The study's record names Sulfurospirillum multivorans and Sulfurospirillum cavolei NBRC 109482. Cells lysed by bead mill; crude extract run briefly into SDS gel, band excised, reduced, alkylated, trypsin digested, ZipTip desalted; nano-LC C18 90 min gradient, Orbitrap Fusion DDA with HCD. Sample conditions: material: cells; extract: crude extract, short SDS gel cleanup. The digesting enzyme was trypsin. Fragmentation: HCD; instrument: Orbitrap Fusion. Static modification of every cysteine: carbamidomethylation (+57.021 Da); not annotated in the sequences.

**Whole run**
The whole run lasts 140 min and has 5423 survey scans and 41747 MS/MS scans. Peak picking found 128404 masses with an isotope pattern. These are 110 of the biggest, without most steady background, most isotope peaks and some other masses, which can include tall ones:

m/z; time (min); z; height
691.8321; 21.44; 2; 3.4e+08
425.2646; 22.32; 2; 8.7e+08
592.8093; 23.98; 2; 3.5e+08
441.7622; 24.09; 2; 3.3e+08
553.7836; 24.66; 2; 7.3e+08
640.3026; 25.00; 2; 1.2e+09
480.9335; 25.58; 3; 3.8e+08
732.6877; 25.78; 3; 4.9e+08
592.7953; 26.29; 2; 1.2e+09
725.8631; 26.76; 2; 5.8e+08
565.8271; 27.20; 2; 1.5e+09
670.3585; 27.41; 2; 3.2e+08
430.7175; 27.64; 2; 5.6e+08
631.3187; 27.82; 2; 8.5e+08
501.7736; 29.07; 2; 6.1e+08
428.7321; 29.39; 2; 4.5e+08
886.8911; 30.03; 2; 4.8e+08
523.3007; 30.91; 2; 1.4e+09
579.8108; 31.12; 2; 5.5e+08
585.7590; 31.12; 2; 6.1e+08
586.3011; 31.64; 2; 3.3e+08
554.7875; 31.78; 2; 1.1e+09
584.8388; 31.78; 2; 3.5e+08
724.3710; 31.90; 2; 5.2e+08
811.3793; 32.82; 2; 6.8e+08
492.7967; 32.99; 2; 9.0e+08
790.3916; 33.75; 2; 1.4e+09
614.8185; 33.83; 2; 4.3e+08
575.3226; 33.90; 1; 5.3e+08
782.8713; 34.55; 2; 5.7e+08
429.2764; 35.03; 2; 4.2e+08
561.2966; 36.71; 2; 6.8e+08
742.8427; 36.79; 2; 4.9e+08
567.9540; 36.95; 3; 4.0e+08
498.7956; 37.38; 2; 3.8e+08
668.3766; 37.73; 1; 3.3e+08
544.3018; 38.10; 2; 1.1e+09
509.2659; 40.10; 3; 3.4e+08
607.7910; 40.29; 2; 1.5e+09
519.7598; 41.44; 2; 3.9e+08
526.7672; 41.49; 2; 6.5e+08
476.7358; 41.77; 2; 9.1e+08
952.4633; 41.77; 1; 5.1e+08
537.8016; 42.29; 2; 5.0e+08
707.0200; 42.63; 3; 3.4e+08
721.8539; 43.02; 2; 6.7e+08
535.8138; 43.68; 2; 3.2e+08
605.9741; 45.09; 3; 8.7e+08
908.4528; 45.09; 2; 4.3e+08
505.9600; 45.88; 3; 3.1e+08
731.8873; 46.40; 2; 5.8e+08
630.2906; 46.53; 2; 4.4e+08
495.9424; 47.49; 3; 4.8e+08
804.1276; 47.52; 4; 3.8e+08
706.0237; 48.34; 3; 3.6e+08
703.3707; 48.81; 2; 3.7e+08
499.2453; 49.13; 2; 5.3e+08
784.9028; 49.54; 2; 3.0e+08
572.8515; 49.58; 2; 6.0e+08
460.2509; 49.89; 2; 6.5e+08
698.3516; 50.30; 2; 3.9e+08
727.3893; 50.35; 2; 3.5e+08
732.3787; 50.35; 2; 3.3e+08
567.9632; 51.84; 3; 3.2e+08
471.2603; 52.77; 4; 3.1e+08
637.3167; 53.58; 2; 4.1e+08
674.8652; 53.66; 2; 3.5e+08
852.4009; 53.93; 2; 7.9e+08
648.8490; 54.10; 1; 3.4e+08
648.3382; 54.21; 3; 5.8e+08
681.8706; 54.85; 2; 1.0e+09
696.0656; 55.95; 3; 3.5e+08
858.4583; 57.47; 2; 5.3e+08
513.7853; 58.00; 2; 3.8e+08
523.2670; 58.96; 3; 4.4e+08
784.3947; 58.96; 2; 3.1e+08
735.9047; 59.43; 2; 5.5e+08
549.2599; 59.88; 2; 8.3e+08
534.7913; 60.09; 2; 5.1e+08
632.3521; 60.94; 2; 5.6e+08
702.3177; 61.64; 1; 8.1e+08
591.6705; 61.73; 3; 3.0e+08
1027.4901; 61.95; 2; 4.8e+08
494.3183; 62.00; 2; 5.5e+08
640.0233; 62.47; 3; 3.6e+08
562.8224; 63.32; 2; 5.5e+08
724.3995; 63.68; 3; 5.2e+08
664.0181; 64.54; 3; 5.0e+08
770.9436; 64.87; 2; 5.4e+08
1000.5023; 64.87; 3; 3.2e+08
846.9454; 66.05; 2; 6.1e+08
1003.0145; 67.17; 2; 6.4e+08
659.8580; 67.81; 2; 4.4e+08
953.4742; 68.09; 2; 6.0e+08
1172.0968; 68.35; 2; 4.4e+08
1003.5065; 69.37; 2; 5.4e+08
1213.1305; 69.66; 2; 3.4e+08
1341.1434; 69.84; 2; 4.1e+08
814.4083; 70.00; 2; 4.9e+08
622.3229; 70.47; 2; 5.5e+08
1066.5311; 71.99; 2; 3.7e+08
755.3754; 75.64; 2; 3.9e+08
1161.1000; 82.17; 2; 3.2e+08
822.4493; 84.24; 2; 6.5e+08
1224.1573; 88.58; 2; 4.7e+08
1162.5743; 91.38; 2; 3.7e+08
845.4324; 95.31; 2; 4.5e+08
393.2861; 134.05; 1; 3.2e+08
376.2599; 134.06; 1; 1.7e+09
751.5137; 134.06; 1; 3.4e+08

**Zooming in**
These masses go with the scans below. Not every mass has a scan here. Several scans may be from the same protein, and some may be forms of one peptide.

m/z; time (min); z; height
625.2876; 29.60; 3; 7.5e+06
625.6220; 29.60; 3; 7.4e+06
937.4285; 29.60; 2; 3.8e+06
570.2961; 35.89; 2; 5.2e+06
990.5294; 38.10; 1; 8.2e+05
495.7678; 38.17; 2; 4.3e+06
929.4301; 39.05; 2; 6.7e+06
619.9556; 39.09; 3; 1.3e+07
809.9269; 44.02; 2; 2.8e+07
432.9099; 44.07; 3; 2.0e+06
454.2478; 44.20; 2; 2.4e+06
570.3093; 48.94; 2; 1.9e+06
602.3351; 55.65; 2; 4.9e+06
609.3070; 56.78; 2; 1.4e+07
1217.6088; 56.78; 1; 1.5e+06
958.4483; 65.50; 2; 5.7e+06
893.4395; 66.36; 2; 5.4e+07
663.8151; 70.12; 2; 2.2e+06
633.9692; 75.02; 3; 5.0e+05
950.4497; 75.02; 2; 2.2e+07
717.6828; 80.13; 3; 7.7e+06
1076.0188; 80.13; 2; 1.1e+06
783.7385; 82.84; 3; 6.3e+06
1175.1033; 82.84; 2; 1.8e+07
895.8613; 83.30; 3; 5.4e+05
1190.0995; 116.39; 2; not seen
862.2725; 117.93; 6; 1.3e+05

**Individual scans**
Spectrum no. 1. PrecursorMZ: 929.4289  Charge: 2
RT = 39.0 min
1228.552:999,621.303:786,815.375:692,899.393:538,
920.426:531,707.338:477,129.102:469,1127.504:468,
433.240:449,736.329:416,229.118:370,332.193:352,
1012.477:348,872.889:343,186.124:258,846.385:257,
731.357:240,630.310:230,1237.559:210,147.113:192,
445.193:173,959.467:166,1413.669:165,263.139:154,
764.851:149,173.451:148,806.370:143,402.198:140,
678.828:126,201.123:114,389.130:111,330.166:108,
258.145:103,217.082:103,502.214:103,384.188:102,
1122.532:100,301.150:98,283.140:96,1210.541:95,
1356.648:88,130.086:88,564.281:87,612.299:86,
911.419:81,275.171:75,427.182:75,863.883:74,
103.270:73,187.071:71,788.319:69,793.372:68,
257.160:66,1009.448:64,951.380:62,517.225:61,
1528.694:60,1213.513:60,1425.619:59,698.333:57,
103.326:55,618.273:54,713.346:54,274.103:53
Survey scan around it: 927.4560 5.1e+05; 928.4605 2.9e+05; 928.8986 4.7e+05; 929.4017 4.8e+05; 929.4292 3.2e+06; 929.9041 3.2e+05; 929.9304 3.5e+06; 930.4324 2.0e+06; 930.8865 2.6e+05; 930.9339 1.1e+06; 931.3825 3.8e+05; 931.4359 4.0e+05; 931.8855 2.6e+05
Peak annotations: {"129.10": "y1-H2O+", "130.09": "y1-NH3+", "147.11": "y1+", "186.12": "internal GK", "201.12": "a2+", "217.08": "internal DT", "229.12": "b2+", "257.16": "y2-H2O+", "258.15": "y2-NH3+", "274.10": "internal TDG", "275.17": "y2+", "301.15": "internal DGK", "330.17": "b3+", "332.19": "y3+", "389.13": "internal DTDG", "402.20": "internal TDGK", "427.18": "b4-H2O+", "433.24": "y4+", "445.19": "b4+", "502.21": "b5+", "564.28": "y5+", "612.30": "b6-H2O+", "621.30": "y6+", "630.31": "b6+", "678.83": "y12++", "698.33": "y13-H2O++", "707.34": "y13++", "713.35": "b7-H2O+", "731.36": "b7+", "736.33": "y7+", "764.85": "y14++", "806.37": "y15-H2O++", "815.38": "y15++", "846.39": "b8+", "863.88": "y16-H2O++", "872.89": "y16++", "899.39": "y8+", "920.43": "parent-H2O++", "959.47": "b9+", "1012.48": "y9+", "1122.53": "b10+", "1127.50": "y10+", "1210.54": "y11-H2O+", "1228.55": "y11+", "1237.56": "b11+", "1356.65": "y12+", "1413.67": "y13+", "1425.62": "b13+", "1528.69": "y14+"}
Ranking:
1) IDTDGKTDLYDGMTGQK	0.99
From: DNA-directed RNA polymerase subunit beta (rpoB, A0AA86AJL6)

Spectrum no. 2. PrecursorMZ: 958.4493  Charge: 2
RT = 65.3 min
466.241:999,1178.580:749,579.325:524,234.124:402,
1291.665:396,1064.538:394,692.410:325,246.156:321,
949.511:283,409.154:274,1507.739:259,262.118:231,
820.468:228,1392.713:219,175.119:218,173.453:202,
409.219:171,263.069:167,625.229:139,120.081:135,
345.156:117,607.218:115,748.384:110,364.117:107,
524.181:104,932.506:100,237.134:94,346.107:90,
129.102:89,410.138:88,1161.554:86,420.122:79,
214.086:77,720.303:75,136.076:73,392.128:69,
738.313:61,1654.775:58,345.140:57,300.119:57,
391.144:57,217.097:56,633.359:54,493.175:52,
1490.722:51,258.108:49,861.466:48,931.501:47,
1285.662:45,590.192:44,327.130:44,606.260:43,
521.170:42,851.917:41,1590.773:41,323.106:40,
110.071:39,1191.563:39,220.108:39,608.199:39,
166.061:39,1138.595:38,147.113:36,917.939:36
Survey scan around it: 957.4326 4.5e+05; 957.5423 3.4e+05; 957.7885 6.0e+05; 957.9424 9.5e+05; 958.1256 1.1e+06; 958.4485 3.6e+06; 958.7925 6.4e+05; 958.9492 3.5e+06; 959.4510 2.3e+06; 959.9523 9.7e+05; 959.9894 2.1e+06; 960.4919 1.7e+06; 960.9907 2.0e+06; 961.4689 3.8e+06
Peak annotations: {"120.08": "imm(F)", "136.08": "imm(Y)", "175.12": "y1+", "234.12": "a2+", "246.16": "y2+", "258.11": "internal EQ", "262.12": "b2+", "263.07": "internal M[Oxidation]D", "345.16": "b3-CH4SO+", "346.11": "internal M[Oxidation]DT-H2O", "364.12": "internal M[Oxidation]DT", "391.14": "b3-H2O+", "392.13": "b3-NH3+", "409.15": "b3+", "409.22": "y3+", "410.14": "internal FM[Oxidation]D", "466.24": "y4+", "524.18": "b4+", "579.33": "y5+", "607.22": "b5-H2O+", "608.20": "b5-NH3+", "625.23": "b5+", "692.41": "y6+", "720.30": "b6-H2O+", "738.31": "b6+", "820.47": "y7+", "931.50": "y8-H2O+", "949.51": "y8+", "1064.54": "y9+", "1161.55": "y10-NH3+", "1178.58": "y10+", "1291.67": "y11+", "1392.71": "y12+", "1490.72": "y13-NH3+", "1507.74": "y13+", "1590.77": "y14-CH4SO+", "1654.78": "y14+"}
Ranking:
1) NFM[Oxidation]DTLNDEQLLGYAR	0.99
From: DNA-directed RNA polymerase subunit beta (rpoB, A0AA86AJL6)

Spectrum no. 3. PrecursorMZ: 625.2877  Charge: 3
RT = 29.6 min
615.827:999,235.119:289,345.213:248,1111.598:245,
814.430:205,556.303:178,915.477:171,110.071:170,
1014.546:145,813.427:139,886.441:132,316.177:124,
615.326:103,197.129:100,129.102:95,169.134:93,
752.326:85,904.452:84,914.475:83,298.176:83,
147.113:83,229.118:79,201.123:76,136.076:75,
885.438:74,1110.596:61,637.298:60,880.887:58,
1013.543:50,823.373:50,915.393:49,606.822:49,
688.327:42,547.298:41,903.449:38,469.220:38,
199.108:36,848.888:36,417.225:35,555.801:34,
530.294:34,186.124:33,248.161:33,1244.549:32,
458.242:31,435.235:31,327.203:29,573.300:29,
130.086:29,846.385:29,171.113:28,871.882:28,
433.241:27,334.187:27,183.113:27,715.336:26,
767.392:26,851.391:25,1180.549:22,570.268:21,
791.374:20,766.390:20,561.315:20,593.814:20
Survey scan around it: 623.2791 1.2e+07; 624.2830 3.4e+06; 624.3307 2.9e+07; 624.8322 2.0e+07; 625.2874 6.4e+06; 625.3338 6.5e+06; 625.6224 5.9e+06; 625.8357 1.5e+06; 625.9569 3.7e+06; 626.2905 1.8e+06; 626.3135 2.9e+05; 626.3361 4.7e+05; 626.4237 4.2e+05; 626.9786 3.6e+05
Against scan 1, the neutral mass is about 16.00 Da heavier. Recurring here: that scan's b2+, b8+, y1+ and y4+. Moved by the same mass, divided by the ion's charge: scan 1's y6+ to 637.30, y7+ to 752.33, y8+ to 915.39, y11+ to 1244.55, y13++ to 715.34.
Peak annotations: {"129.10": "y1-H2O+", "130.09": "y1-NH3+", "136.08": "imm(Y)", "147.11": "y1+", "201.12": "a2+", "229.12": "b2+", "433.24": "y4+", "573.30": "y6-CH4SO+", "637.30": "y6+", "688.33": "y7-CH4SO+", "715.34": "y13++", "752.33": "y7+", "791.37": "y15-CH4SO++", "823.37": "y15++", "846.39": "b8+", "848.89": "y16-CH4SO++", "851.39": "y8-CH4SO+", "871.88": "y16-H2O++", "880.89": "y16++", "915.39": "y8+", "1180.55": "y11-CH4SO+", "1244.55": "y11+"}
Ranking:
1) IDTDGKTDLYDGM[Oxidation]TGQK	0.90
From: DNA-directed RNA polymerase subunit beta (rpoB, A0AA86AJL6)
Likely co-fragmented peptide: HPVTPWGQPTK, charge 2, m/z 624.33; its peaks: b2+ 235.12, y2+ 248.16, b3+ 334.19, y3+ 345.21, b4+ 435.24, y5+ 530.29, y7+ 813.43, b8+ 903.45, y8+ 914.48, y9+ 1013.54, y10+ 1110.60

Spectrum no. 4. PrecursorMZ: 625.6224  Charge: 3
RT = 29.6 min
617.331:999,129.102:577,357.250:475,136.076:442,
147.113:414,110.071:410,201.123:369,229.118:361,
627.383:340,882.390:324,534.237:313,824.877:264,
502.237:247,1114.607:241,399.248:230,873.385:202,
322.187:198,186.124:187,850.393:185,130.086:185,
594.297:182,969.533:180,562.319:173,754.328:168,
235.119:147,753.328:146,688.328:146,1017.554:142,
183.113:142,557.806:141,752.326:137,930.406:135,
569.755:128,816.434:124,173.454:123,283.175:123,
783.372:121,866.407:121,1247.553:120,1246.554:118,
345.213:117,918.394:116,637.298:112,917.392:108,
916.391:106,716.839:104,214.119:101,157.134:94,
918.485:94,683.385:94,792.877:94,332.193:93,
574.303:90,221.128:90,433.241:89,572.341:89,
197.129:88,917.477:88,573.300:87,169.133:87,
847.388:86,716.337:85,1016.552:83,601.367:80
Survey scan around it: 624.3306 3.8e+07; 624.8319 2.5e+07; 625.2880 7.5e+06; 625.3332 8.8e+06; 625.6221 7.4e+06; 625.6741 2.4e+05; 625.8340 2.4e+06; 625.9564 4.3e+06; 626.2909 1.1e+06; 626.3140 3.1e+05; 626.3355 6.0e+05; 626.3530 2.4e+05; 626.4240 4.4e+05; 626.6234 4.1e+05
Peak annotations: {"129.10": "y1-H2O+", "130.09": "y1-NH3+", "136.08": "imm(Y)", "147.11": "y1+", "201.12": "a2+", "229.12": "b2+", "332.19": "y3+", "433.24": "y4+", "573.30": "y6-CH4SO+", "574.30": "y6-CH4SO+ iso1", "637.30": "y6+", "688.33": "y7-CH4SO+", "752.33": "y7+", "753.33": "y7+ iso1"}
Ranking:
1) IDTDGKTDLYDGM[Oxidation]TGQK as its M+1 isotope	0.90
From: DNA-directed RNA polymerase subunit beta (rpoB, A0AA86AJL6)

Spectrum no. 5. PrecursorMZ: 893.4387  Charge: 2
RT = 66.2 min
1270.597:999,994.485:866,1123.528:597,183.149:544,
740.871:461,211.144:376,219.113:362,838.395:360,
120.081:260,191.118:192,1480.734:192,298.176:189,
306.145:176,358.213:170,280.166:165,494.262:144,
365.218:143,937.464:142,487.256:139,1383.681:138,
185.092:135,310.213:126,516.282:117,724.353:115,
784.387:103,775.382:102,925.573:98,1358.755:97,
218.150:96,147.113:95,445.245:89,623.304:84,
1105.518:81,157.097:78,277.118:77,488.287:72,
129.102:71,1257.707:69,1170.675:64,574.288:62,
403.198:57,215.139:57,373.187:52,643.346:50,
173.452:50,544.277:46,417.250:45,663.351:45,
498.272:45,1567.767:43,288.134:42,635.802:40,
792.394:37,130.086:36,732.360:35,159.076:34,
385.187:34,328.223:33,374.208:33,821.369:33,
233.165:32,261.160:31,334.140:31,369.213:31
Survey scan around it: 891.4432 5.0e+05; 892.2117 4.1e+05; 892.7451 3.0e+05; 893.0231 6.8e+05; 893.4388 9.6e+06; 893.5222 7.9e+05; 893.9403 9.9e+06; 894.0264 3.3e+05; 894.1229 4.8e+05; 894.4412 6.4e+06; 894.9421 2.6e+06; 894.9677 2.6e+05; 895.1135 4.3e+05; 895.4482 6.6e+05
Peak annotations: {"120.08": "imm(F)", "129.10": "y1-H2O+", "130.09": "y1-NH3+", "147.11": "y1+", "157.10": "internal GV", "159.08": "internal AS", "183.15": "internal PI-CO", "185.09": "internal SP", "191.12": "a2+", "211.14": "internal PI", "218.15": "y2+", "219.11": "b2+", "233.17": "internal IF-CO", "261.16": "internal IF", "277.12": "internal FE", "280.17": "internal SPI-H2O", "288.13": "b3-H2O+", "298.18": "internal SPI", "306.15": "b3+", "334.14": "internal FEG", "358.21": "internal PIF", "365.22": "y3+", "369.21": "internal ASPI", "385.19": "b4-H2O+", "403.20": "b4+", "445.25": "internal SPIF", "487.26": "internal PIFE", "488.29": "a5+", "494.26": "y4+", "498.27": "b5-H2O+", "516.28": "b5+", "544.28": "internal PIFEG", "623.30": "y5+", "635.80": "y11++", "643.35": "internal PIFEGV", "663.35": "b6+", "724.35": "y6+", "732.36": "y13-NH3++", "740.87": "y13++", "775.38": "y14-H2O++", "784.39": "y14++", "792.39": "b7+", "821.37": "y7-NH3+", "838.40": "y7+", "937.46": "y8+", "994.49": "y9+", "1105.52": "y10-H2O+", "1123.53": "y10+", "1270.60": "y11+", "1383.68": "y12+", "1480.73": "y13+", "1567.77": "y14+"}
Ranking:
1) FASPIFEGVNTEEFAK	0.99
From: DNA-directed RNA polymerase subunit beta (rpoB, A0AA86AJL6)
Likely co-fragmented peptide: LTIVTSGSTPVLEQIVK, charge 2, m/z 893.02; its peaks: b2+ 215.14, b3+ 328.22, y8+ 925.57, y11+ 1170.68, y12+ 1257.71, y13+ 1358.76

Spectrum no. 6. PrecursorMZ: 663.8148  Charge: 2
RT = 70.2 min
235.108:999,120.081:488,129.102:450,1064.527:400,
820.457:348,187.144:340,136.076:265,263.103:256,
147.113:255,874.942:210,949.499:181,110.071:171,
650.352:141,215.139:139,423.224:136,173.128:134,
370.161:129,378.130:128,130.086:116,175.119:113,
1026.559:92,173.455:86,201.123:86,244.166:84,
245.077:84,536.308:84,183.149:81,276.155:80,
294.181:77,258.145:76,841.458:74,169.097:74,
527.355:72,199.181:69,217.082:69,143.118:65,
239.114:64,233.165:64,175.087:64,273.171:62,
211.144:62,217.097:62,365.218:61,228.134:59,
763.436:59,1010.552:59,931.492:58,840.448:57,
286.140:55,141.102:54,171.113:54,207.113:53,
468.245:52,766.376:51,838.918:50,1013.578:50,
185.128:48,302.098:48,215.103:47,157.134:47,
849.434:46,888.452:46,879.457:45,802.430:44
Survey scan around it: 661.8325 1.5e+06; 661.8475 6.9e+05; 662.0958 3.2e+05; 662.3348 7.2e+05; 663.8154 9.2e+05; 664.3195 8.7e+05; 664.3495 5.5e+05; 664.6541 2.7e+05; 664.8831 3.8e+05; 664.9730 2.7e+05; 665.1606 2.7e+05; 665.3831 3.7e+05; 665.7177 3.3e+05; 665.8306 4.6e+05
Peak annotations: {"120.08": "imm(F)", "129.10": "y1-H2O+", "130.09": "y1-NH3+", "143.12": "internal GL-CO", "147.11": "y1+", "171.11": "internal GL", "217.08": "internal DE-CO", "228.13": "internal LN", "235.11": "a2+", "245.08": "internal DE", "258.15": "y2-H2O+", "263.10": "b2+", "276.16": "y2+", "302.10": "internal DEG", "378.13": "b3+", "423.22": "y3+", "536.31": "y4+", "650.35": "y5+", "763.44": "y6+", "820.46": "y7+", "931.49": "y8-H2O+", "949.50": "y8+", "1064.53": "y9+"}
Ranking:
1) DFDEGLNLFEK	0.99
From: Polysaccharide deacetylase family protein (SMUL_3287, A0AA86DZK9)

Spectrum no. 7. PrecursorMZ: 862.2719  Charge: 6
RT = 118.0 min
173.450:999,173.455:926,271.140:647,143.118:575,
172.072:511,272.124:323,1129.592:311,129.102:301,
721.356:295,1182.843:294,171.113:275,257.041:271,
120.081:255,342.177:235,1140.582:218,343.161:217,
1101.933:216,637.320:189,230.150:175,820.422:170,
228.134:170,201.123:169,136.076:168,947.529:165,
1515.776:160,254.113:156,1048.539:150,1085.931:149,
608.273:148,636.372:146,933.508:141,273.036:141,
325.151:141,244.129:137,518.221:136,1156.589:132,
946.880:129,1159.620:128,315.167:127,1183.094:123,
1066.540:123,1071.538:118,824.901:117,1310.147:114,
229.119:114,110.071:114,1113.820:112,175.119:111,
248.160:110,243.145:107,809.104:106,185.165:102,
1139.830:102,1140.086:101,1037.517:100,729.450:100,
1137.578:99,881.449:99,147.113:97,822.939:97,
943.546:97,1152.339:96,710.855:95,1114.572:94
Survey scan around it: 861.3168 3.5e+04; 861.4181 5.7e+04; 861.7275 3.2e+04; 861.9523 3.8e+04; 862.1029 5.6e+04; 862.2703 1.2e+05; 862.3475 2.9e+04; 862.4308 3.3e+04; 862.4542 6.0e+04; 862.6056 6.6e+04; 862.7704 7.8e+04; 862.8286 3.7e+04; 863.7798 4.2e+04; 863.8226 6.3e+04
Peak annotations: nothing assigned
Ranking: unidentified

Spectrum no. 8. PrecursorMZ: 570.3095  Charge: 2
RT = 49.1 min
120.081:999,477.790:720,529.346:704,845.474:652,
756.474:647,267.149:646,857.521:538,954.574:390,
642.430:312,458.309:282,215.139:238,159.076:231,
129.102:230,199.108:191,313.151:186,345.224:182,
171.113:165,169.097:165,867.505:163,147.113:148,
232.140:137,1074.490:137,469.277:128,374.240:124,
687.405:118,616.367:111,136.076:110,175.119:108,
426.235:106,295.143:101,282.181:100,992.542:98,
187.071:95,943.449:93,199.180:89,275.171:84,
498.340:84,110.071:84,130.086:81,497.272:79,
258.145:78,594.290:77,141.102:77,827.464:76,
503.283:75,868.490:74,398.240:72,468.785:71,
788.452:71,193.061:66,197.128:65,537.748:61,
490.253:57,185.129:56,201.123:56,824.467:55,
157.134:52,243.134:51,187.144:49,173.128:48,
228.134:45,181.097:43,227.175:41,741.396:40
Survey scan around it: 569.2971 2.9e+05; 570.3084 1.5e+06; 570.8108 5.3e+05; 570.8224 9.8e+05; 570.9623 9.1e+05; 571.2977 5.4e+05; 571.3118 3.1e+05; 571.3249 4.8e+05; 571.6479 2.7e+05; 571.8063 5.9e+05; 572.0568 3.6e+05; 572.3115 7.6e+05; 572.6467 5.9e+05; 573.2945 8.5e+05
Peak annotations: {"120.08": "imm(F)", "129.10": "y1-H2O+", "130.09": "y1-NH3+", "147.11": "y1+", "258.15": "y2-NH3+", "267.15": "a2+", "275.17": "y2+", "295.14": "b2+", "374.24": "y3+", "503.28": "y4+", "616.37": "y5+", "687.41": "y6+", "788.45": "y7+", "827.46": "y8-H2O+", "845.47": "y8+", "992.54": "y9+"}
Ranking:
1) FFGTALEVQK	0.99
From: Ribosomal RNA small subunit methyltransferase I (rsmI, A0AA86AKF0)
Likely co-fragmented peptide: DAPTNLAIIGR, charge 2, m/z 570.82; its peaks: y1+ 175.12, b2+ 187.07, y2+ 232.14, y3+ 345.22, y4+ 458.31, y5+ 529.35, y6+ 642.43, y7+ 756.47, y8+ 857.52, y9+ 954.57

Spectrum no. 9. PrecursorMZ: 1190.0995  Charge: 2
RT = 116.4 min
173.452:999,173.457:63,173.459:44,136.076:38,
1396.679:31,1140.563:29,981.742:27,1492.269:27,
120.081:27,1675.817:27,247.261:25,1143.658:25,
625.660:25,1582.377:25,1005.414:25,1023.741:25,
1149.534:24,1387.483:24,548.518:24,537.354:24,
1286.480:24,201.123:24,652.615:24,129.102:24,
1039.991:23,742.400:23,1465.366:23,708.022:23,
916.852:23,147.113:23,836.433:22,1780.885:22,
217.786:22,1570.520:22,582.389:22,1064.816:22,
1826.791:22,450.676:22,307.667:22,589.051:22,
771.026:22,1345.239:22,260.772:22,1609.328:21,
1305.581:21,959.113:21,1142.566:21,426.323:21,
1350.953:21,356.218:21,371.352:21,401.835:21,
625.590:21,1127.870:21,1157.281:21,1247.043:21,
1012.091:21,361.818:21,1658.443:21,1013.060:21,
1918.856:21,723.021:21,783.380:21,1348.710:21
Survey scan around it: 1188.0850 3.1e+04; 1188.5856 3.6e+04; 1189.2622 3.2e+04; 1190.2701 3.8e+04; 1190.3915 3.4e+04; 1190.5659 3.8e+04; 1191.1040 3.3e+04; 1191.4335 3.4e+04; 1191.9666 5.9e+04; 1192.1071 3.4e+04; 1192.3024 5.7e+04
Peak annotations: nothing assigned
Ranking: none found

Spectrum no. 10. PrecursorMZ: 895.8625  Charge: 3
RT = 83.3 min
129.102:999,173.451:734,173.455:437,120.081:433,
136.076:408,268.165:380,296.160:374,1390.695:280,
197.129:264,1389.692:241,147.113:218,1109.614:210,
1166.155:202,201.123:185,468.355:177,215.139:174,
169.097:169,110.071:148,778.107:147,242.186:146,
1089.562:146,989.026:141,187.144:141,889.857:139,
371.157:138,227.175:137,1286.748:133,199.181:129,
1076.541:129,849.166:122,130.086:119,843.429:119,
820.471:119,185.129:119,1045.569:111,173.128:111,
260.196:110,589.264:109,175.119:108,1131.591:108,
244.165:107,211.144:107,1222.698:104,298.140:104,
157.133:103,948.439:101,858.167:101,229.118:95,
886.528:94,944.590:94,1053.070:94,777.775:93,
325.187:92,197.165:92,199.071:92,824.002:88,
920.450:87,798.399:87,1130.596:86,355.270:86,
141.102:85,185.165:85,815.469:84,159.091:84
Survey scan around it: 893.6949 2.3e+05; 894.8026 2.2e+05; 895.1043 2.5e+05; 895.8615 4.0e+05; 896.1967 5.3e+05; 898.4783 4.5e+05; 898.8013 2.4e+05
Peak annotations: nothing assigned
Ranking: no confident match

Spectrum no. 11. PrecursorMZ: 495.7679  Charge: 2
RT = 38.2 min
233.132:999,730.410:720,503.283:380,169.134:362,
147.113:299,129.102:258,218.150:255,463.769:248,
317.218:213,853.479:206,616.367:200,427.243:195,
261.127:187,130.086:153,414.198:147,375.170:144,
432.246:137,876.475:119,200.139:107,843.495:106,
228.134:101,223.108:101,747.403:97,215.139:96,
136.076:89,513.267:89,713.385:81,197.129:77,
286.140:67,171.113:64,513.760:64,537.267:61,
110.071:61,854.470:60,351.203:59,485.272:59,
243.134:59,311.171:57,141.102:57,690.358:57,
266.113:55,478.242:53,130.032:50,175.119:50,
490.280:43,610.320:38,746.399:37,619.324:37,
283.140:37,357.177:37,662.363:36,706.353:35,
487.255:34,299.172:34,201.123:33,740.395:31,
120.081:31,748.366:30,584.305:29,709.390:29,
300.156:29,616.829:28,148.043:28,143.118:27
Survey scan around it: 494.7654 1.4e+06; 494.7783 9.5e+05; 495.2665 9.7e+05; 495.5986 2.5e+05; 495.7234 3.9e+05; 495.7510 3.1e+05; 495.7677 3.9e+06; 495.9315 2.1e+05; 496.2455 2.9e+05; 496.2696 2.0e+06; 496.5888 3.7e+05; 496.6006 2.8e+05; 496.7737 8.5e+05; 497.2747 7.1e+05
Peak annotations: {"129.10": "y1-H2O+", "130.09": "y1-NH3+", "143.12": "internal VA-CO", "147.11": "y1+", "171.11": "internal VA", "197.13": "b2-CH4SO+", "200.14": "y2-H2O+", "201.12": "y2-NH3+", "218.15": "y2+", "228.13": "internal IN", "233.13": "a2+", "261.13": "b2+", "286.14": "internal ADV", "299.17": "internal NIA", "300.16": "internal IAD", "311.17": "b3-CH4SO+", "317.22": "y3+", "357.18": "internal ADVA", "375.17": "b3+", "414.20": "internal NIAD", "432.25": "y4+", "463.77": "parent-CH4SO++", "485.27": "y5-H2O+", "487.26": "parent-NH3++", "503.28": "y5+", "610.32": "b6-CH4SO+", "616.37": "y6+", "709.39": "b7-CH4SO+", "713.39": "y7-NH3+", "730.41": "y7+", "843.50": "y8+"}
Ranking:
1) M[Oxidation]INIADVAK	0.99
From: DNA-directed RNA polymerase subunit beta (rpoB, A0AA86AJL6)

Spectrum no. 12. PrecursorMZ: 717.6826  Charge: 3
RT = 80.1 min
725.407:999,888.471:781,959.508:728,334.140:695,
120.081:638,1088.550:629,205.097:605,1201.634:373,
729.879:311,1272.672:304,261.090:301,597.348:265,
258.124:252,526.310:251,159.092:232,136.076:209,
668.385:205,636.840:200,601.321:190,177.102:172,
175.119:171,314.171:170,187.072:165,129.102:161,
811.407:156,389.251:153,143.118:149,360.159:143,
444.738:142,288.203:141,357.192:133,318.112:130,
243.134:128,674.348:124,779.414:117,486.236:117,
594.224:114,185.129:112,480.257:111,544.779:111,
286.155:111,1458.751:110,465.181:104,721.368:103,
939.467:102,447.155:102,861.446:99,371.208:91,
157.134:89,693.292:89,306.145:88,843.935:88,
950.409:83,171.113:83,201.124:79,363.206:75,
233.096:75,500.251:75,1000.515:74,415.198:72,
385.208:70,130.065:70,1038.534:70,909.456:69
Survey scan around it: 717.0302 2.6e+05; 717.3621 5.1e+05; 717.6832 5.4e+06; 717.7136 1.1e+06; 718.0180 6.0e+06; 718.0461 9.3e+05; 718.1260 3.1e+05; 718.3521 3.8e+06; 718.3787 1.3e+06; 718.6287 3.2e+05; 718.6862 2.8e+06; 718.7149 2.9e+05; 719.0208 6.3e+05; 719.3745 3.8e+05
Peak annotations: {"120.08": "imm(F)", "136.08": "imm(Y)", "157.13": "internal AL-CO", "159.09": "imm(W)", "175.12": "y1+", "177.10": "a2+", "185.13": "internal AL", "187.07": "internal GE", "205.10": "b2+", "233.10": "internal EM-CO", "243.13": "internal LE", "258.12": "internal WA", "261.09": "internal EM", "286.16": "internal VW", "288.20": "y2+", "306.15": "a3+", "314.17": "internal ALE", "318.11": "internal GEM", "334.14": "b3+", "357.19": "internal VWA", "360.16": "internal MEV", "363.21": "y7++", "371.21": "internal WAL", "385.21": "internal ALEA", "389.25": "y3+", "415.20": "internal EVW", "444.74": "y8++", "447.16": "internal GEME", "465.18": "b4+", "480.26": "y9++", "486.24": "internal EVWA", "500.25": "internal WALE", "526.31": "y4+", "544.78": "y10++", "594.22": "b5+", "597.35": "y5+", "601.32": "y11++", "636.84": "y12++", "668.39": "y6+", "693.29": "b6+", "721.37": "y13-NH3++", "725.41": "y7+", "729.88": "y13++", "779.41": "y14++", "843.94": "y15++", "888.47": "y8+", "909.46": "y16++", "950.41": "b8+", "959.51": "y9+", "1088.55": "y10+", "1201.63": "y11+", "1272.67": "y12+", "1458.75": "y13+"}
Ranking:
1) FGEMEVWALEAYGAAHTLR	0.99
From: DNA-directed RNA polymerase subunit beta (rpoB, A0AA86AJL6)

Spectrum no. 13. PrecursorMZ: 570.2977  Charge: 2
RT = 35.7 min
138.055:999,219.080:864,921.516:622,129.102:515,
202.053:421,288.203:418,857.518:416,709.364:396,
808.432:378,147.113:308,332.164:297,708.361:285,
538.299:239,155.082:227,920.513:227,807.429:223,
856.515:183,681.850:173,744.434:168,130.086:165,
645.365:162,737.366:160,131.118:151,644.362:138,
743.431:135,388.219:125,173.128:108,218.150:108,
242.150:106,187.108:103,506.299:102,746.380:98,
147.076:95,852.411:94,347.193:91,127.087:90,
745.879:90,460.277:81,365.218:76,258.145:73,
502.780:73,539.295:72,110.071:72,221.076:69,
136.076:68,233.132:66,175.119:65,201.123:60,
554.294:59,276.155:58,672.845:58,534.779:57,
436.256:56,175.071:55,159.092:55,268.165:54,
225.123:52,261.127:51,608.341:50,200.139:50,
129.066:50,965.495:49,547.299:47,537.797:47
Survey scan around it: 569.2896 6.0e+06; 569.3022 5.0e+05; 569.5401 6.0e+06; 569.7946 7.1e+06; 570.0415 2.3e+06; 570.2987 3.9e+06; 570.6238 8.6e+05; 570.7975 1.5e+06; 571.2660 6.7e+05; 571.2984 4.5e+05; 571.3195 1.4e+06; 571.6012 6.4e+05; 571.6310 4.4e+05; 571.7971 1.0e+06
Peak annotations: nothing assigned
Ranking: unknown

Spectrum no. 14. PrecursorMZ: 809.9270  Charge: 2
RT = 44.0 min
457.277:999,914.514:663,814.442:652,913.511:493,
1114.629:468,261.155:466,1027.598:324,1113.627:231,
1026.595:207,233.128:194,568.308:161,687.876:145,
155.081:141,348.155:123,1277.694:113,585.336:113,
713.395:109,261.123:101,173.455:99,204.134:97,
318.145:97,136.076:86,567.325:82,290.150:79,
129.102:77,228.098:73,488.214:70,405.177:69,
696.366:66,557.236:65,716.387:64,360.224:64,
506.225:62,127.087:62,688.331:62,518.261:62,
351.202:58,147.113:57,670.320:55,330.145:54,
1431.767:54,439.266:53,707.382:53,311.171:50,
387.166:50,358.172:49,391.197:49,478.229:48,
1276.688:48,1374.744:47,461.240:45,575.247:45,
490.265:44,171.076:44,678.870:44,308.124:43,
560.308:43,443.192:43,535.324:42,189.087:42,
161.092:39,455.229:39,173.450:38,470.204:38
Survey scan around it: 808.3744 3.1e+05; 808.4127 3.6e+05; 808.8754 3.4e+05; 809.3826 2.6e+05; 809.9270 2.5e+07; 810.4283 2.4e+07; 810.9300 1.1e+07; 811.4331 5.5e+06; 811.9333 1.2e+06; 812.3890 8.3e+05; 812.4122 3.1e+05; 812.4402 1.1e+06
Peak annotations: {"127.09": "internal GP-CO", "129.10": "y1-H2O+", "136.08": "imm(Y)", "147.11": "y1+", "155.08": "internal GP", "161.09": "a2+", "171.08": "b2-H2O+", "189.09": "b2+", "204.13": "y2+", "228.10": "b3-H2O+", "233.13": "internal PY-CO", "261.12": "internal PY", "261.16": "y3+", "311.17": "internal PVGG", "318.15": "internal GPY", "330.15": "internal PYS-H2O", "348.16": "internal PYS", "358.17": "internal TQQ", "360.22": "y4+", "405.18": "internal GPYS", "457.28": "y5+", "461.24": "internal PYSL", "478.23": "a5+", "488.21": "b5-H2O+", "506.23": "b5+", "560.31": "internal PYSLV", "568.31": "y6-NH3+", "575.25": "b6-H2O+", "585.34": "y6+", "688.33": "b7-H2O+", "696.37": "y7-NH3+", "713.40": "y7+", "814.44": "y8+", "913.51": "y9+", "1026.60": "y10+", "1113.63": "y11+", "1276.69": "y12+"}
Ranking:
1) STGPYSLVTQQPVGGK	0.99
From: DNA-directed RNA polymerase subunit beta (rpoB, A0AA86AJL6)

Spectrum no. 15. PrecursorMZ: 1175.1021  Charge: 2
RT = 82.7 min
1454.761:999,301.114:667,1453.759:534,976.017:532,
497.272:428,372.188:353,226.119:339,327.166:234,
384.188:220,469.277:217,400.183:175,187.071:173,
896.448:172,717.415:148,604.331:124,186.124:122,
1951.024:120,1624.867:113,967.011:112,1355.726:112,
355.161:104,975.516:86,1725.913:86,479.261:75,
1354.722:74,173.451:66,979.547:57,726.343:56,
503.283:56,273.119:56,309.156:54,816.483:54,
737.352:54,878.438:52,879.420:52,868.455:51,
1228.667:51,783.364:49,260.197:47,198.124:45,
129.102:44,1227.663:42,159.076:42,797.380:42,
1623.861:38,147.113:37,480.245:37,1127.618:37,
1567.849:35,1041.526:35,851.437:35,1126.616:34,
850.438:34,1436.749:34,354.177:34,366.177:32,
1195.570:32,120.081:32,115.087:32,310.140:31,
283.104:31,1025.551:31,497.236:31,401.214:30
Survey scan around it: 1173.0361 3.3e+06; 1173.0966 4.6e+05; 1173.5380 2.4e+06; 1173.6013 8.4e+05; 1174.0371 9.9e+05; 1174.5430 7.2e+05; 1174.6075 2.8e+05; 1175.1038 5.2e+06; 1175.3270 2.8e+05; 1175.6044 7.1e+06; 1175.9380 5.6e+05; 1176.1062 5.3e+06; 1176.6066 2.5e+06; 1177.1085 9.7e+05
Peak annotations: {"120.08": "imm(F)", "129.10": "y1-H2O+", "147.11": "y1+", "159.08": "a2+", "187.07": "b2+", "260.20": "y2+", "273.12": "a3+", "283.10": "b3-H2O+", "301.11": "b3+", "309.16": "internal PQT-H2O", "327.17": "internal PQT", "372.19": "a4+", "384.19": "internal PQTG", "400.18": "b4+", "497.24": "b5+", "497.27": "internal PQTGI", "503.28": "y4+", "604.33": "y5+", "717.42": "y6+", "726.34": "b7+", "737.35": "internal PETFYV", "783.36": "b8+", "816.48": "y7+", "868.46": "a9+", "878.44": "b9-H2O+", "879.42": "b9-NH3+", "896.45": "b9+", "967.01": "y17-NH3++", "975.52": "y17++", "979.55": "y8+", "1126.62": "y9+", "1127.62": "y9+ iso1", "1227.66": "y10+", "1228.67": "y10+ iso1", "1453.76": "y12+", "1623.86": "y14+"}
Ranking:
1) GENVPQTGIPETFYVLTNELK	0.99
From: DNA-directed RNA polymerase subunit beta (rpoB, A0AA86AJL6)

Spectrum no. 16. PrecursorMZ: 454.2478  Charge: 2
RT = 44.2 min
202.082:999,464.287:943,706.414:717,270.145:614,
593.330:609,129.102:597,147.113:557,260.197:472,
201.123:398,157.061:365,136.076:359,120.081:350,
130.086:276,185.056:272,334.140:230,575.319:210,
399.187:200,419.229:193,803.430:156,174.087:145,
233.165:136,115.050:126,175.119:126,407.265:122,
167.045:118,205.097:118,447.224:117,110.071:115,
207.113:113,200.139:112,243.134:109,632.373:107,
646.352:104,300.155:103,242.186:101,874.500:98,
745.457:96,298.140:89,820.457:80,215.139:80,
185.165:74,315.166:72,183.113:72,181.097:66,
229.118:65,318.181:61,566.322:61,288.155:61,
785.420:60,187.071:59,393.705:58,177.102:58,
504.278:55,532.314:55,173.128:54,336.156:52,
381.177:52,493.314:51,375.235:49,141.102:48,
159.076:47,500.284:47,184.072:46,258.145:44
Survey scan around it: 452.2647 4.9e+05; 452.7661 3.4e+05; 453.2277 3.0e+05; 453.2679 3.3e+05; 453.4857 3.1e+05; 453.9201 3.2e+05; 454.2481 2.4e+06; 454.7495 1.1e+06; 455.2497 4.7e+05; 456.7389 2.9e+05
Peak annotations: {"120.08": "imm(F)", "129.10": "y1-H2O+", "130.09": "y1-NH3+", "147.11": "y1+", "159.08": "internal EG-CO", "174.09": "a2+", "177.10": "internal GF-CO", "184.07": "b2-H2O+", "185.06": "b2-NH3+", "187.07": "internal EG", "202.08": "b2+", "205.10": "internal GF", "215.14": "internal LE-CO", "242.19": "y2-H2O+", "243.13": "internal LE", "260.20": "y2+", "298.14": "b3-NH3+", "300.16": "internal LEG", "315.17": "b3+", "318.18": "internal GFL", "334.14": "internal EGF", "407.27": "y3+", "447.22": "internal LEGF", "464.29": "y4+", "575.32": "y5-H2O+", "593.33": "y5+", "706.41": "y6+", "803.43": "y7-NH3+", "820.46": "y7+"}
Ranking:
1) SNLEGFLK	0.99
From: Polysaccharide deacetylase family protein (SMUL_3287, A0AA86DZK9)

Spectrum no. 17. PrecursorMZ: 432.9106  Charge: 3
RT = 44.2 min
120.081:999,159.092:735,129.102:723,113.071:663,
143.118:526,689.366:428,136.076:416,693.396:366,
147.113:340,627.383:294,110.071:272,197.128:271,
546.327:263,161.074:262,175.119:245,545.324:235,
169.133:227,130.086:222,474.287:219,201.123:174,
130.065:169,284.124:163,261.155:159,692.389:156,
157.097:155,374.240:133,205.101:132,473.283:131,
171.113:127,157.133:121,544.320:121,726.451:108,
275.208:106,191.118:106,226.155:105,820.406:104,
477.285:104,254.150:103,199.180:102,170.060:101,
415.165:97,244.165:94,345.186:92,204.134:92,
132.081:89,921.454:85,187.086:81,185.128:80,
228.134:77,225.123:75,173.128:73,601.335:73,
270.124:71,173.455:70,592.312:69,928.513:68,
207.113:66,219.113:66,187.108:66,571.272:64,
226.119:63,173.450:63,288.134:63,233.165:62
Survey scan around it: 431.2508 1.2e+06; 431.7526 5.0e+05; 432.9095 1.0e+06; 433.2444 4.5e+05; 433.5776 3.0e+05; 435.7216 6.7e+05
Peak annotations: nothing assigned
Ranking: no reliable match

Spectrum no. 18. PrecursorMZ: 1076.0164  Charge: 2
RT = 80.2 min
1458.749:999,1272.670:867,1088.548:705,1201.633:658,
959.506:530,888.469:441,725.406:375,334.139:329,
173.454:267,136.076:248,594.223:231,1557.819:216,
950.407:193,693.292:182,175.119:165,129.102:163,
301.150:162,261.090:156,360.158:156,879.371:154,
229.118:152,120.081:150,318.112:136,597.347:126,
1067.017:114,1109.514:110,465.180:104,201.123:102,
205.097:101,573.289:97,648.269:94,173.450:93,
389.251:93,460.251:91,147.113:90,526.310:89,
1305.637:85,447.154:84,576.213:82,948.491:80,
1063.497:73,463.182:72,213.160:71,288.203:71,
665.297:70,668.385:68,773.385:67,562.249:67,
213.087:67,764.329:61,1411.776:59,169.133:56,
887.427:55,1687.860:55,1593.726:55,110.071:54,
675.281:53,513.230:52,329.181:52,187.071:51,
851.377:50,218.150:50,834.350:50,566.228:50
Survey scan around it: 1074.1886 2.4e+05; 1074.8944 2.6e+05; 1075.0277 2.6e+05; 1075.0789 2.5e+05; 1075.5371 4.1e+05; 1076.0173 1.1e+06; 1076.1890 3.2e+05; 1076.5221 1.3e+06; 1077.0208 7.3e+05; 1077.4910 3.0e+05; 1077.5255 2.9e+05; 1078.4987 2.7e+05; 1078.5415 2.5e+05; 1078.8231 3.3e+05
Same neutral mass as scan 12, in a different charge state and at about the same time. Shared peaks include scan 12's y6+, y7+, y8+, y9+, y10+, y11+, y12+ and y13+.
Peak annotations: {"110.07": "imm(H)", "120.08": "imm(F)", "136.08": "imm(Y)", "175.12": "y1+", "187.07": "internal GE", "201.12": "internal EV-CO", "205.10": "b2+", "229.12": "internal EV", "261.09": "internal EM", "288.20": "y2+", "318.11": "internal GEM", "334.14": "b3+", "360.16": "internal MEV", "389.25": "y3+", "447.15": "internal GEME", "465.18": "b4+", "526.31": "y4+", "566.23": "a5+", "576.21": "b5-H2O+", "594.22": "b5+", "597.35": "y5+", "665.30": "a6+", "668.39": "y6+", "675.28": "b6-H2O+", "693.29": "b6+", "725.41": "y7+", "851.38": "a7+", "879.37": "b7+", "888.47": "y8+", "950.41": "b8+", "959.51": "y9+", "1063.50": "b9+", "1067.02": "parent-H2O++", "1088.55": "y10+", "1201.63": "y11+", "1272.67": "y12+", "1458.75": "y13+", "1557.82": "y14+"}
Ranking:
1) FGEMEVWALEAYGAAHTLR	0.99
From: DNA-directed RNA polymerase subunit beta (rpoB, A0AA86AJL6)

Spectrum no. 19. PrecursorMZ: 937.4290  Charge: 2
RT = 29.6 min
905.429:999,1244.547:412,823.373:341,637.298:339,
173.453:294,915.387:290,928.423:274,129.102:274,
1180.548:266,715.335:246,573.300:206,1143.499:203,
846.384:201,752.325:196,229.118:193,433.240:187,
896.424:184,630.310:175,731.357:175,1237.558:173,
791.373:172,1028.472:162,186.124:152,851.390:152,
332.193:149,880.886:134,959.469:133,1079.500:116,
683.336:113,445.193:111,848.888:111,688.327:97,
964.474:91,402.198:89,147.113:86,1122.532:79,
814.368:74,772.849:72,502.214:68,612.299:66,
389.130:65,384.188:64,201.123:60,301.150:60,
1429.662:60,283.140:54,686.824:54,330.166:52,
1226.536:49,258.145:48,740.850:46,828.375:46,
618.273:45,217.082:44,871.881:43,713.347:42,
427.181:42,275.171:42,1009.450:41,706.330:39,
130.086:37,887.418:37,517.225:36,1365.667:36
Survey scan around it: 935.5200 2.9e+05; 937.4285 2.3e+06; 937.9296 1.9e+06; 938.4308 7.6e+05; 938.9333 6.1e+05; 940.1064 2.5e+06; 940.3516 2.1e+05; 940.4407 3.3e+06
The same neutral mass as scan 3, at another charge and at about the same time. Shared peaks include scan 3's y4+, y6+, y7+, y8+, y11+, y13++, y15++ and y16++.
Peak annotations: {"129.10": "y1-H2O+", "130.09": "y1-NH3+", "147.11": "y1+", "186.12": "internal GK", "201.12": "a2+", "217.08": "internal DT", "229.12": "b2+", "258.15": "y2-NH3+", "275.17": "y2+", "301.15": "internal DGK", "330.17": "b3+", "332.19": "y3+", "389.13": "internal DTDG", "402.20": "internal TDGK", "427.18": "b4-H2O+", "433.24": "y4+", "445.19": "b4+", "502.21": "b5+", "573.30": "y6-CH4SO+", "612.30": "b6-H2O+", "630.31": "b6+", "637.30": "y6+", "683.34": "y13-CH4SO++", "686.82": "y12++", "688.33": "y7-CH4SO+", "706.33": "y13-H2O++", "713.35": "b7-H2O+", "715.34": "y13++", "731.36": "b7+", "740.85": "y14-CH4SO++", "752.33": "y7+", "772.85": "y14++", "791.37": "y15-CH4SO++", "814.37": "y15-H2O++", "823.37": "y15++", "828.38": "b8-H2O+", "846.38": "b8+", "848.89": "y16-CH4SO++", "851.39": "y8-CH4SO+", "871.88": "y16-H2O++", "880.89": "y16++", "905.43": "parent-CH4SO++", "915.39": "y8+", "928.42": "parent-H2O++", "959.47": "b9+", "964.47": "y9-CH4SO+", "1028.47": "y9+", "1079.50": "y10-CH4SO+", "1122.53": "b10+", "1143.50": "y10+", "1180.55": "y11-CH4SO+", "1226.54": "y11-H2O+", "1237.56": "b11+", "1244.55": "y11+", "1365.67": "y13-CH4SO+", "1429.66": "y13+"}
Ranking:
1) IDTDGKTDLYDGM[Oxidation]TGQK	0.99
From: DNA-directed RNA polymerase subunit beta (rpoB, A0AA86AJL6)

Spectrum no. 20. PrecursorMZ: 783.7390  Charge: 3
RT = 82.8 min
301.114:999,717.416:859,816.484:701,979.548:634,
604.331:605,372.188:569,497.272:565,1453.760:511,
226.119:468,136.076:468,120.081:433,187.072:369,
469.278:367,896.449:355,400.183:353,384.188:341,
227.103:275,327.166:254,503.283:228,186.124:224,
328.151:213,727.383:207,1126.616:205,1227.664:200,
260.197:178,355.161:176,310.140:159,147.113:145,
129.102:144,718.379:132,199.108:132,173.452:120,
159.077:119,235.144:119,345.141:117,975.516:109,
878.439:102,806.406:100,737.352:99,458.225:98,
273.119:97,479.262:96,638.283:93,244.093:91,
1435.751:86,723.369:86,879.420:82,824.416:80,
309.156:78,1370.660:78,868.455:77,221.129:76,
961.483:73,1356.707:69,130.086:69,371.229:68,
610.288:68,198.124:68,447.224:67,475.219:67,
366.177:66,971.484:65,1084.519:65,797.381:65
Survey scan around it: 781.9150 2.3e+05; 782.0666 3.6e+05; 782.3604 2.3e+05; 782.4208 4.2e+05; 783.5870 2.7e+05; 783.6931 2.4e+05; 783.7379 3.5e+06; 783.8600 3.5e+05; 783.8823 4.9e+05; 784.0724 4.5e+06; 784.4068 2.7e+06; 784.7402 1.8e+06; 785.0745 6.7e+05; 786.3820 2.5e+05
The same neutral mass as scan 15, at another charge and at about the same time. The peaks in common include that scan's y5+, y6+, y7+, y8+, y9+, y10+, y12+ and y17++.
Peak annotations: {"120.08": "imm(F)", "129.10": "y1-H2O+", "130.09": "y1-NH3+", "136.08": "imm(Y)", "147.11": "y1+", "159.08": "a2+", "187.07": "b2+", "198.12": "internal PQ-CO", "199.11": "internal PE-CO", "226.12": "internal PQ", "227.10": "internal PE", "244.09": "internal EN", "260.20": "y2+", "273.12": "a3+", "301.11": "b3+", "309.16": "internal PQT-H2O", "310.14": "internal PET-H2O", "327.17": "internal PQT", "328.15": "internal PET", "345.14": "internal TNE", "371.23": "y3-H2O+", "372.19": "a4+", "384.19": "internal PQTG", "400.18": "b4+", "458.23": "internal LTNE", "475.22": "internal PETF", "497.27": "internal PQTGI", "503.28": "y4+", "604.33": "y5+", "638.28": "internal PETFY", "717.42": "y6+", "718.38": "y12-H2O++", "727.38": "y12++", "737.35": "internal PETFYV", "816.48": "y7+", "868.46": "a9+", "878.44": "b9-H2O+", "879.42": "b9-NH3+", "896.45": "b9+", "975.52": "y17++", "979.55": "y8+", "1126.62": "y9+", "1227.66": "y10+", "1356.71": "y11+", "1370.66": "b13+", "1435.75": "y12-H2O+", "1453.76": "y12+"}
Ranking:
1) GENVPQTGIPETFYVLTNELK	0.99
From: DNA-directed RNA polymerase subunit beta (rpoB, A0AA86AJL6)

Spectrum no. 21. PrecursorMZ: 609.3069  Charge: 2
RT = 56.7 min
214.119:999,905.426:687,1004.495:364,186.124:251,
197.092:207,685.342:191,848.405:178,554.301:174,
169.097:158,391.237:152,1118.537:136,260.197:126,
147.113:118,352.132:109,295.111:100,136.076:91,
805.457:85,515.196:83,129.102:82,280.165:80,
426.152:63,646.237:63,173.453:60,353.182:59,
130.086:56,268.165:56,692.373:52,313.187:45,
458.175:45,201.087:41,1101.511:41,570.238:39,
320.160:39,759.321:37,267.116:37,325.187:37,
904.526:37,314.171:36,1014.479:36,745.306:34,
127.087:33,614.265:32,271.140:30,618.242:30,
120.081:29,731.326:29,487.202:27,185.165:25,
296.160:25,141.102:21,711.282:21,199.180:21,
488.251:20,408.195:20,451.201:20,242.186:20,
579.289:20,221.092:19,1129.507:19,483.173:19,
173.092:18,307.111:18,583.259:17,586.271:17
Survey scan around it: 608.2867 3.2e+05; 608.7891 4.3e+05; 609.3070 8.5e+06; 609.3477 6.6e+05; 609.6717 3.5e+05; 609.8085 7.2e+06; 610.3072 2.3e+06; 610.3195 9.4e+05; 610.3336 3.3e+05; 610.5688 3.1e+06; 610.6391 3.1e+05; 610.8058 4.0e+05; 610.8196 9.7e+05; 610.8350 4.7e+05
Peak annotations: {"129.10": "y1-H2O+", "130.09": "y1-NH3+", "136.08": "imm(Y)", "147.11": "y1+", "186.12": "a2+", "197.09": "b2-NH3+", "214.12": "b2+", "221.09": "internal GY", "242.19": "y2-H2O+", "260.20": "y2+", "267.12": "internal YM-CO", "271.14": "internal NVG", "295.11": "internal YM", "296.16": "b3-NH3+", "313.19": "b3+", "320.16": "internal VGY", "352.13": "internal GYM", "353.18": "b4-NH3+", "391.24": "y3+", "408.20": "internal YML", "426.15": "internal MYM", "451.20": "internal VGYM", "458.18": "internal YMY", "515.20": "internal GYMY", "554.30": "y4+", "685.34": "y5+", "848.41": "y6+", "905.43": "y7+", "1004.50": "y8+", "1101.51": "y9-NH3+", "1118.54": "y9+"}
Ranking:
1) VNVGYMYMLK	0.99
From: DNA-directed RNA polymerase subunit beta (rpoB, A0AA86AJL6)

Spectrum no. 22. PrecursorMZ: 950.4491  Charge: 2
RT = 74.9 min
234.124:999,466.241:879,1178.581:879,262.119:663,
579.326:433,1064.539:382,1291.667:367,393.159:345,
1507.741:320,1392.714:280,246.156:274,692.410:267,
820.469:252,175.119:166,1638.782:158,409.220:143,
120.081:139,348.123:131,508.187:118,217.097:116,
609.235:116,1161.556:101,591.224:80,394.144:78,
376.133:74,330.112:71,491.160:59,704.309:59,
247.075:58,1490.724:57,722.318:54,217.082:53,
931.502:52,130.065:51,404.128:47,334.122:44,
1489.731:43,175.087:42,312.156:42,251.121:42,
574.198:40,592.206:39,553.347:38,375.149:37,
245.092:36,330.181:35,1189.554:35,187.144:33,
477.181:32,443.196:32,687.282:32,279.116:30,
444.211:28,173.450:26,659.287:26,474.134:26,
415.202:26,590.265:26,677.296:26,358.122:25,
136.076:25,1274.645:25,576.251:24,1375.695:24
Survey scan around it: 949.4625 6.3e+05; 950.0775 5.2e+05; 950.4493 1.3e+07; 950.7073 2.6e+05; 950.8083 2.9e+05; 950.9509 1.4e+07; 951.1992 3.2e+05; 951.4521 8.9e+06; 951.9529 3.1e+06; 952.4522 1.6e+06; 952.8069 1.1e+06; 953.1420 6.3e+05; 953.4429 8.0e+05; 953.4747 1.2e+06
Relative to scan 2, the neutral mass is about 16.00 Da lighter. Shared peaks include scan 2's y5+, y6+, y7+, y9+, y10+, y11+, y12+ and y13+. Shifted by that mass: that scan's b3+ to 393.16, b4+ to 508.19, b5+ to 609.24, b6+ to 722.32, y14+ to 1638.78.
Peak annotations: {"120.08": "imm(F)", "136.08": "imm(Y)", "175.12": "y1+", "217.08": "internal DT", "234.12": "a2+", "245.09": "b2-NH3+", "246.16": "y2+", "247.08": "internal MD", "251.12": "internal FM-CO", "262.12": "b2+", "279.12": "internal FM", "330.11": "internal MDT-H2O", "348.12": "internal MDT", "375.15": "b3-H2O+", "376.13": "b3-NH3+", "393.16": "b3+", "394.14": "internal FMD", "409.22": "y3+", "444.21": "internal DTLN", "466.24": "y4+", "491.16": "b4-NH3+", "508.19": "b4+", "579.33": "y5+", "591.22": "b5-H2O+", "592.21": "b5-NH3+", "609.24": "b5+", "692.41": "y6+", "704.31": "b6-H2O+", "722.32": "b6+", "820.47": "y7+", "931.50": "y8-H2O+", "1064.54": "y9+", "1161.56": "y10-NH3+", "1178.58": "y10+", "1274.65": "y11-NH3+", "1291.67": "y11+", "1375.70": "y12-NH3+", "1392.71": "y12+", "1489.73": "y13-H2O+", "1490.72": "y13-NH3+", "1507.74": "y13+", "1638.78": "y14+"}
Ranking:
1) NFMDTLNDEQLLGYAR	0.99
From: DNA-directed RNA polymerase subunit beta (rpoB, A0AA86AJL6)

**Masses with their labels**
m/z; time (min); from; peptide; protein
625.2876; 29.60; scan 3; IDTDGKTDLYDGM[Oxidation]TGQK; rpoB
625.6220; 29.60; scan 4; IDTDGKTDLYDGM[Oxidation]TGQK as its M+1 isotope; rpoB
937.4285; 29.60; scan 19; IDTDGKTDLYDGM[Oxidation]TGQK; rpoB
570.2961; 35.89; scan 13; not assigned; -
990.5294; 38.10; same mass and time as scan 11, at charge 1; M[Oxidation]INIADVAK; rpoB
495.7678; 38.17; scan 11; M[Oxidation]INIADVAK; rpoB
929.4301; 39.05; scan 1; IDTDGKTDLYDGMTGQK; rpoB
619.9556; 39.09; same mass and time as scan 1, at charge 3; IDTDGKTDLYDGMTGQK; rpoB
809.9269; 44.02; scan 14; STGPYSLVTQQPVGGK; rpoB
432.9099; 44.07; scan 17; not assigned; -
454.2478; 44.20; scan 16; SNLEGFLK; Polysaccharide deacetylase family protein (A0AA86DZK9)
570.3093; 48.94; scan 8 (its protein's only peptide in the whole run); FFGTALEVQK; rsmI (rests on one peptide)
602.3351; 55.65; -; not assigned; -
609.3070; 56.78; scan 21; VNVGYMYMLK; rpoB
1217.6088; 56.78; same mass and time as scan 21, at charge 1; VNVGYMYMLK; rpoB
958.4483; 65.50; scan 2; NFM[Oxidation]DTLNDEQLLGYAR; rpoB
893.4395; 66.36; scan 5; FASPIFEGVNTEEFAK; rpoB
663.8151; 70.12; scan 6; DFDEGLNLFEK; Polysaccharide deacetylase family protein (A0AA86DZK9)
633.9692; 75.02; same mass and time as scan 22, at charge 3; NFMDTLNDEQLLGYAR; rpoB
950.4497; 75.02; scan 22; NFMDTLNDEQLLGYAR; rpoB
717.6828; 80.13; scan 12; FGEMEVWALEAYGAAHTLR; rpoB
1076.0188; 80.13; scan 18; FGEMEVWALEAYGAAHTLR; rpoB
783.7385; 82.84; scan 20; GENVPQTGIPETFYVLTNELK; rpoB
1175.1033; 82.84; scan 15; GENVPQTGIPETFYVLTNELK; rpoB
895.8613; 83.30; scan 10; not assigned; -
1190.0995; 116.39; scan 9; not assigned; -
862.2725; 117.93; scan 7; not assigned; -

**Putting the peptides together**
- Scans 1, 2, 3, 4, 5, 11, 12, 14, 15, 18, 19, 20, 21 and 22: 8 peptides of DNA-directed RNA polymerase subunit beta (rpoB, A0AA86AJL6). These scans cover residues 1178-1186, 1192-1207, 1215-1230, 1237-1253, 1258-1267, 1280-1295, 1303-1321 and 1344-1364 of its 1385 residues.
- Scans 6 and 16: 2 peptides of Polysaccharide deacetylase family protein (SMUL_3287, A0AA86DZK9). These scans cover residues 154-164 and 222-229 of its 318 residues.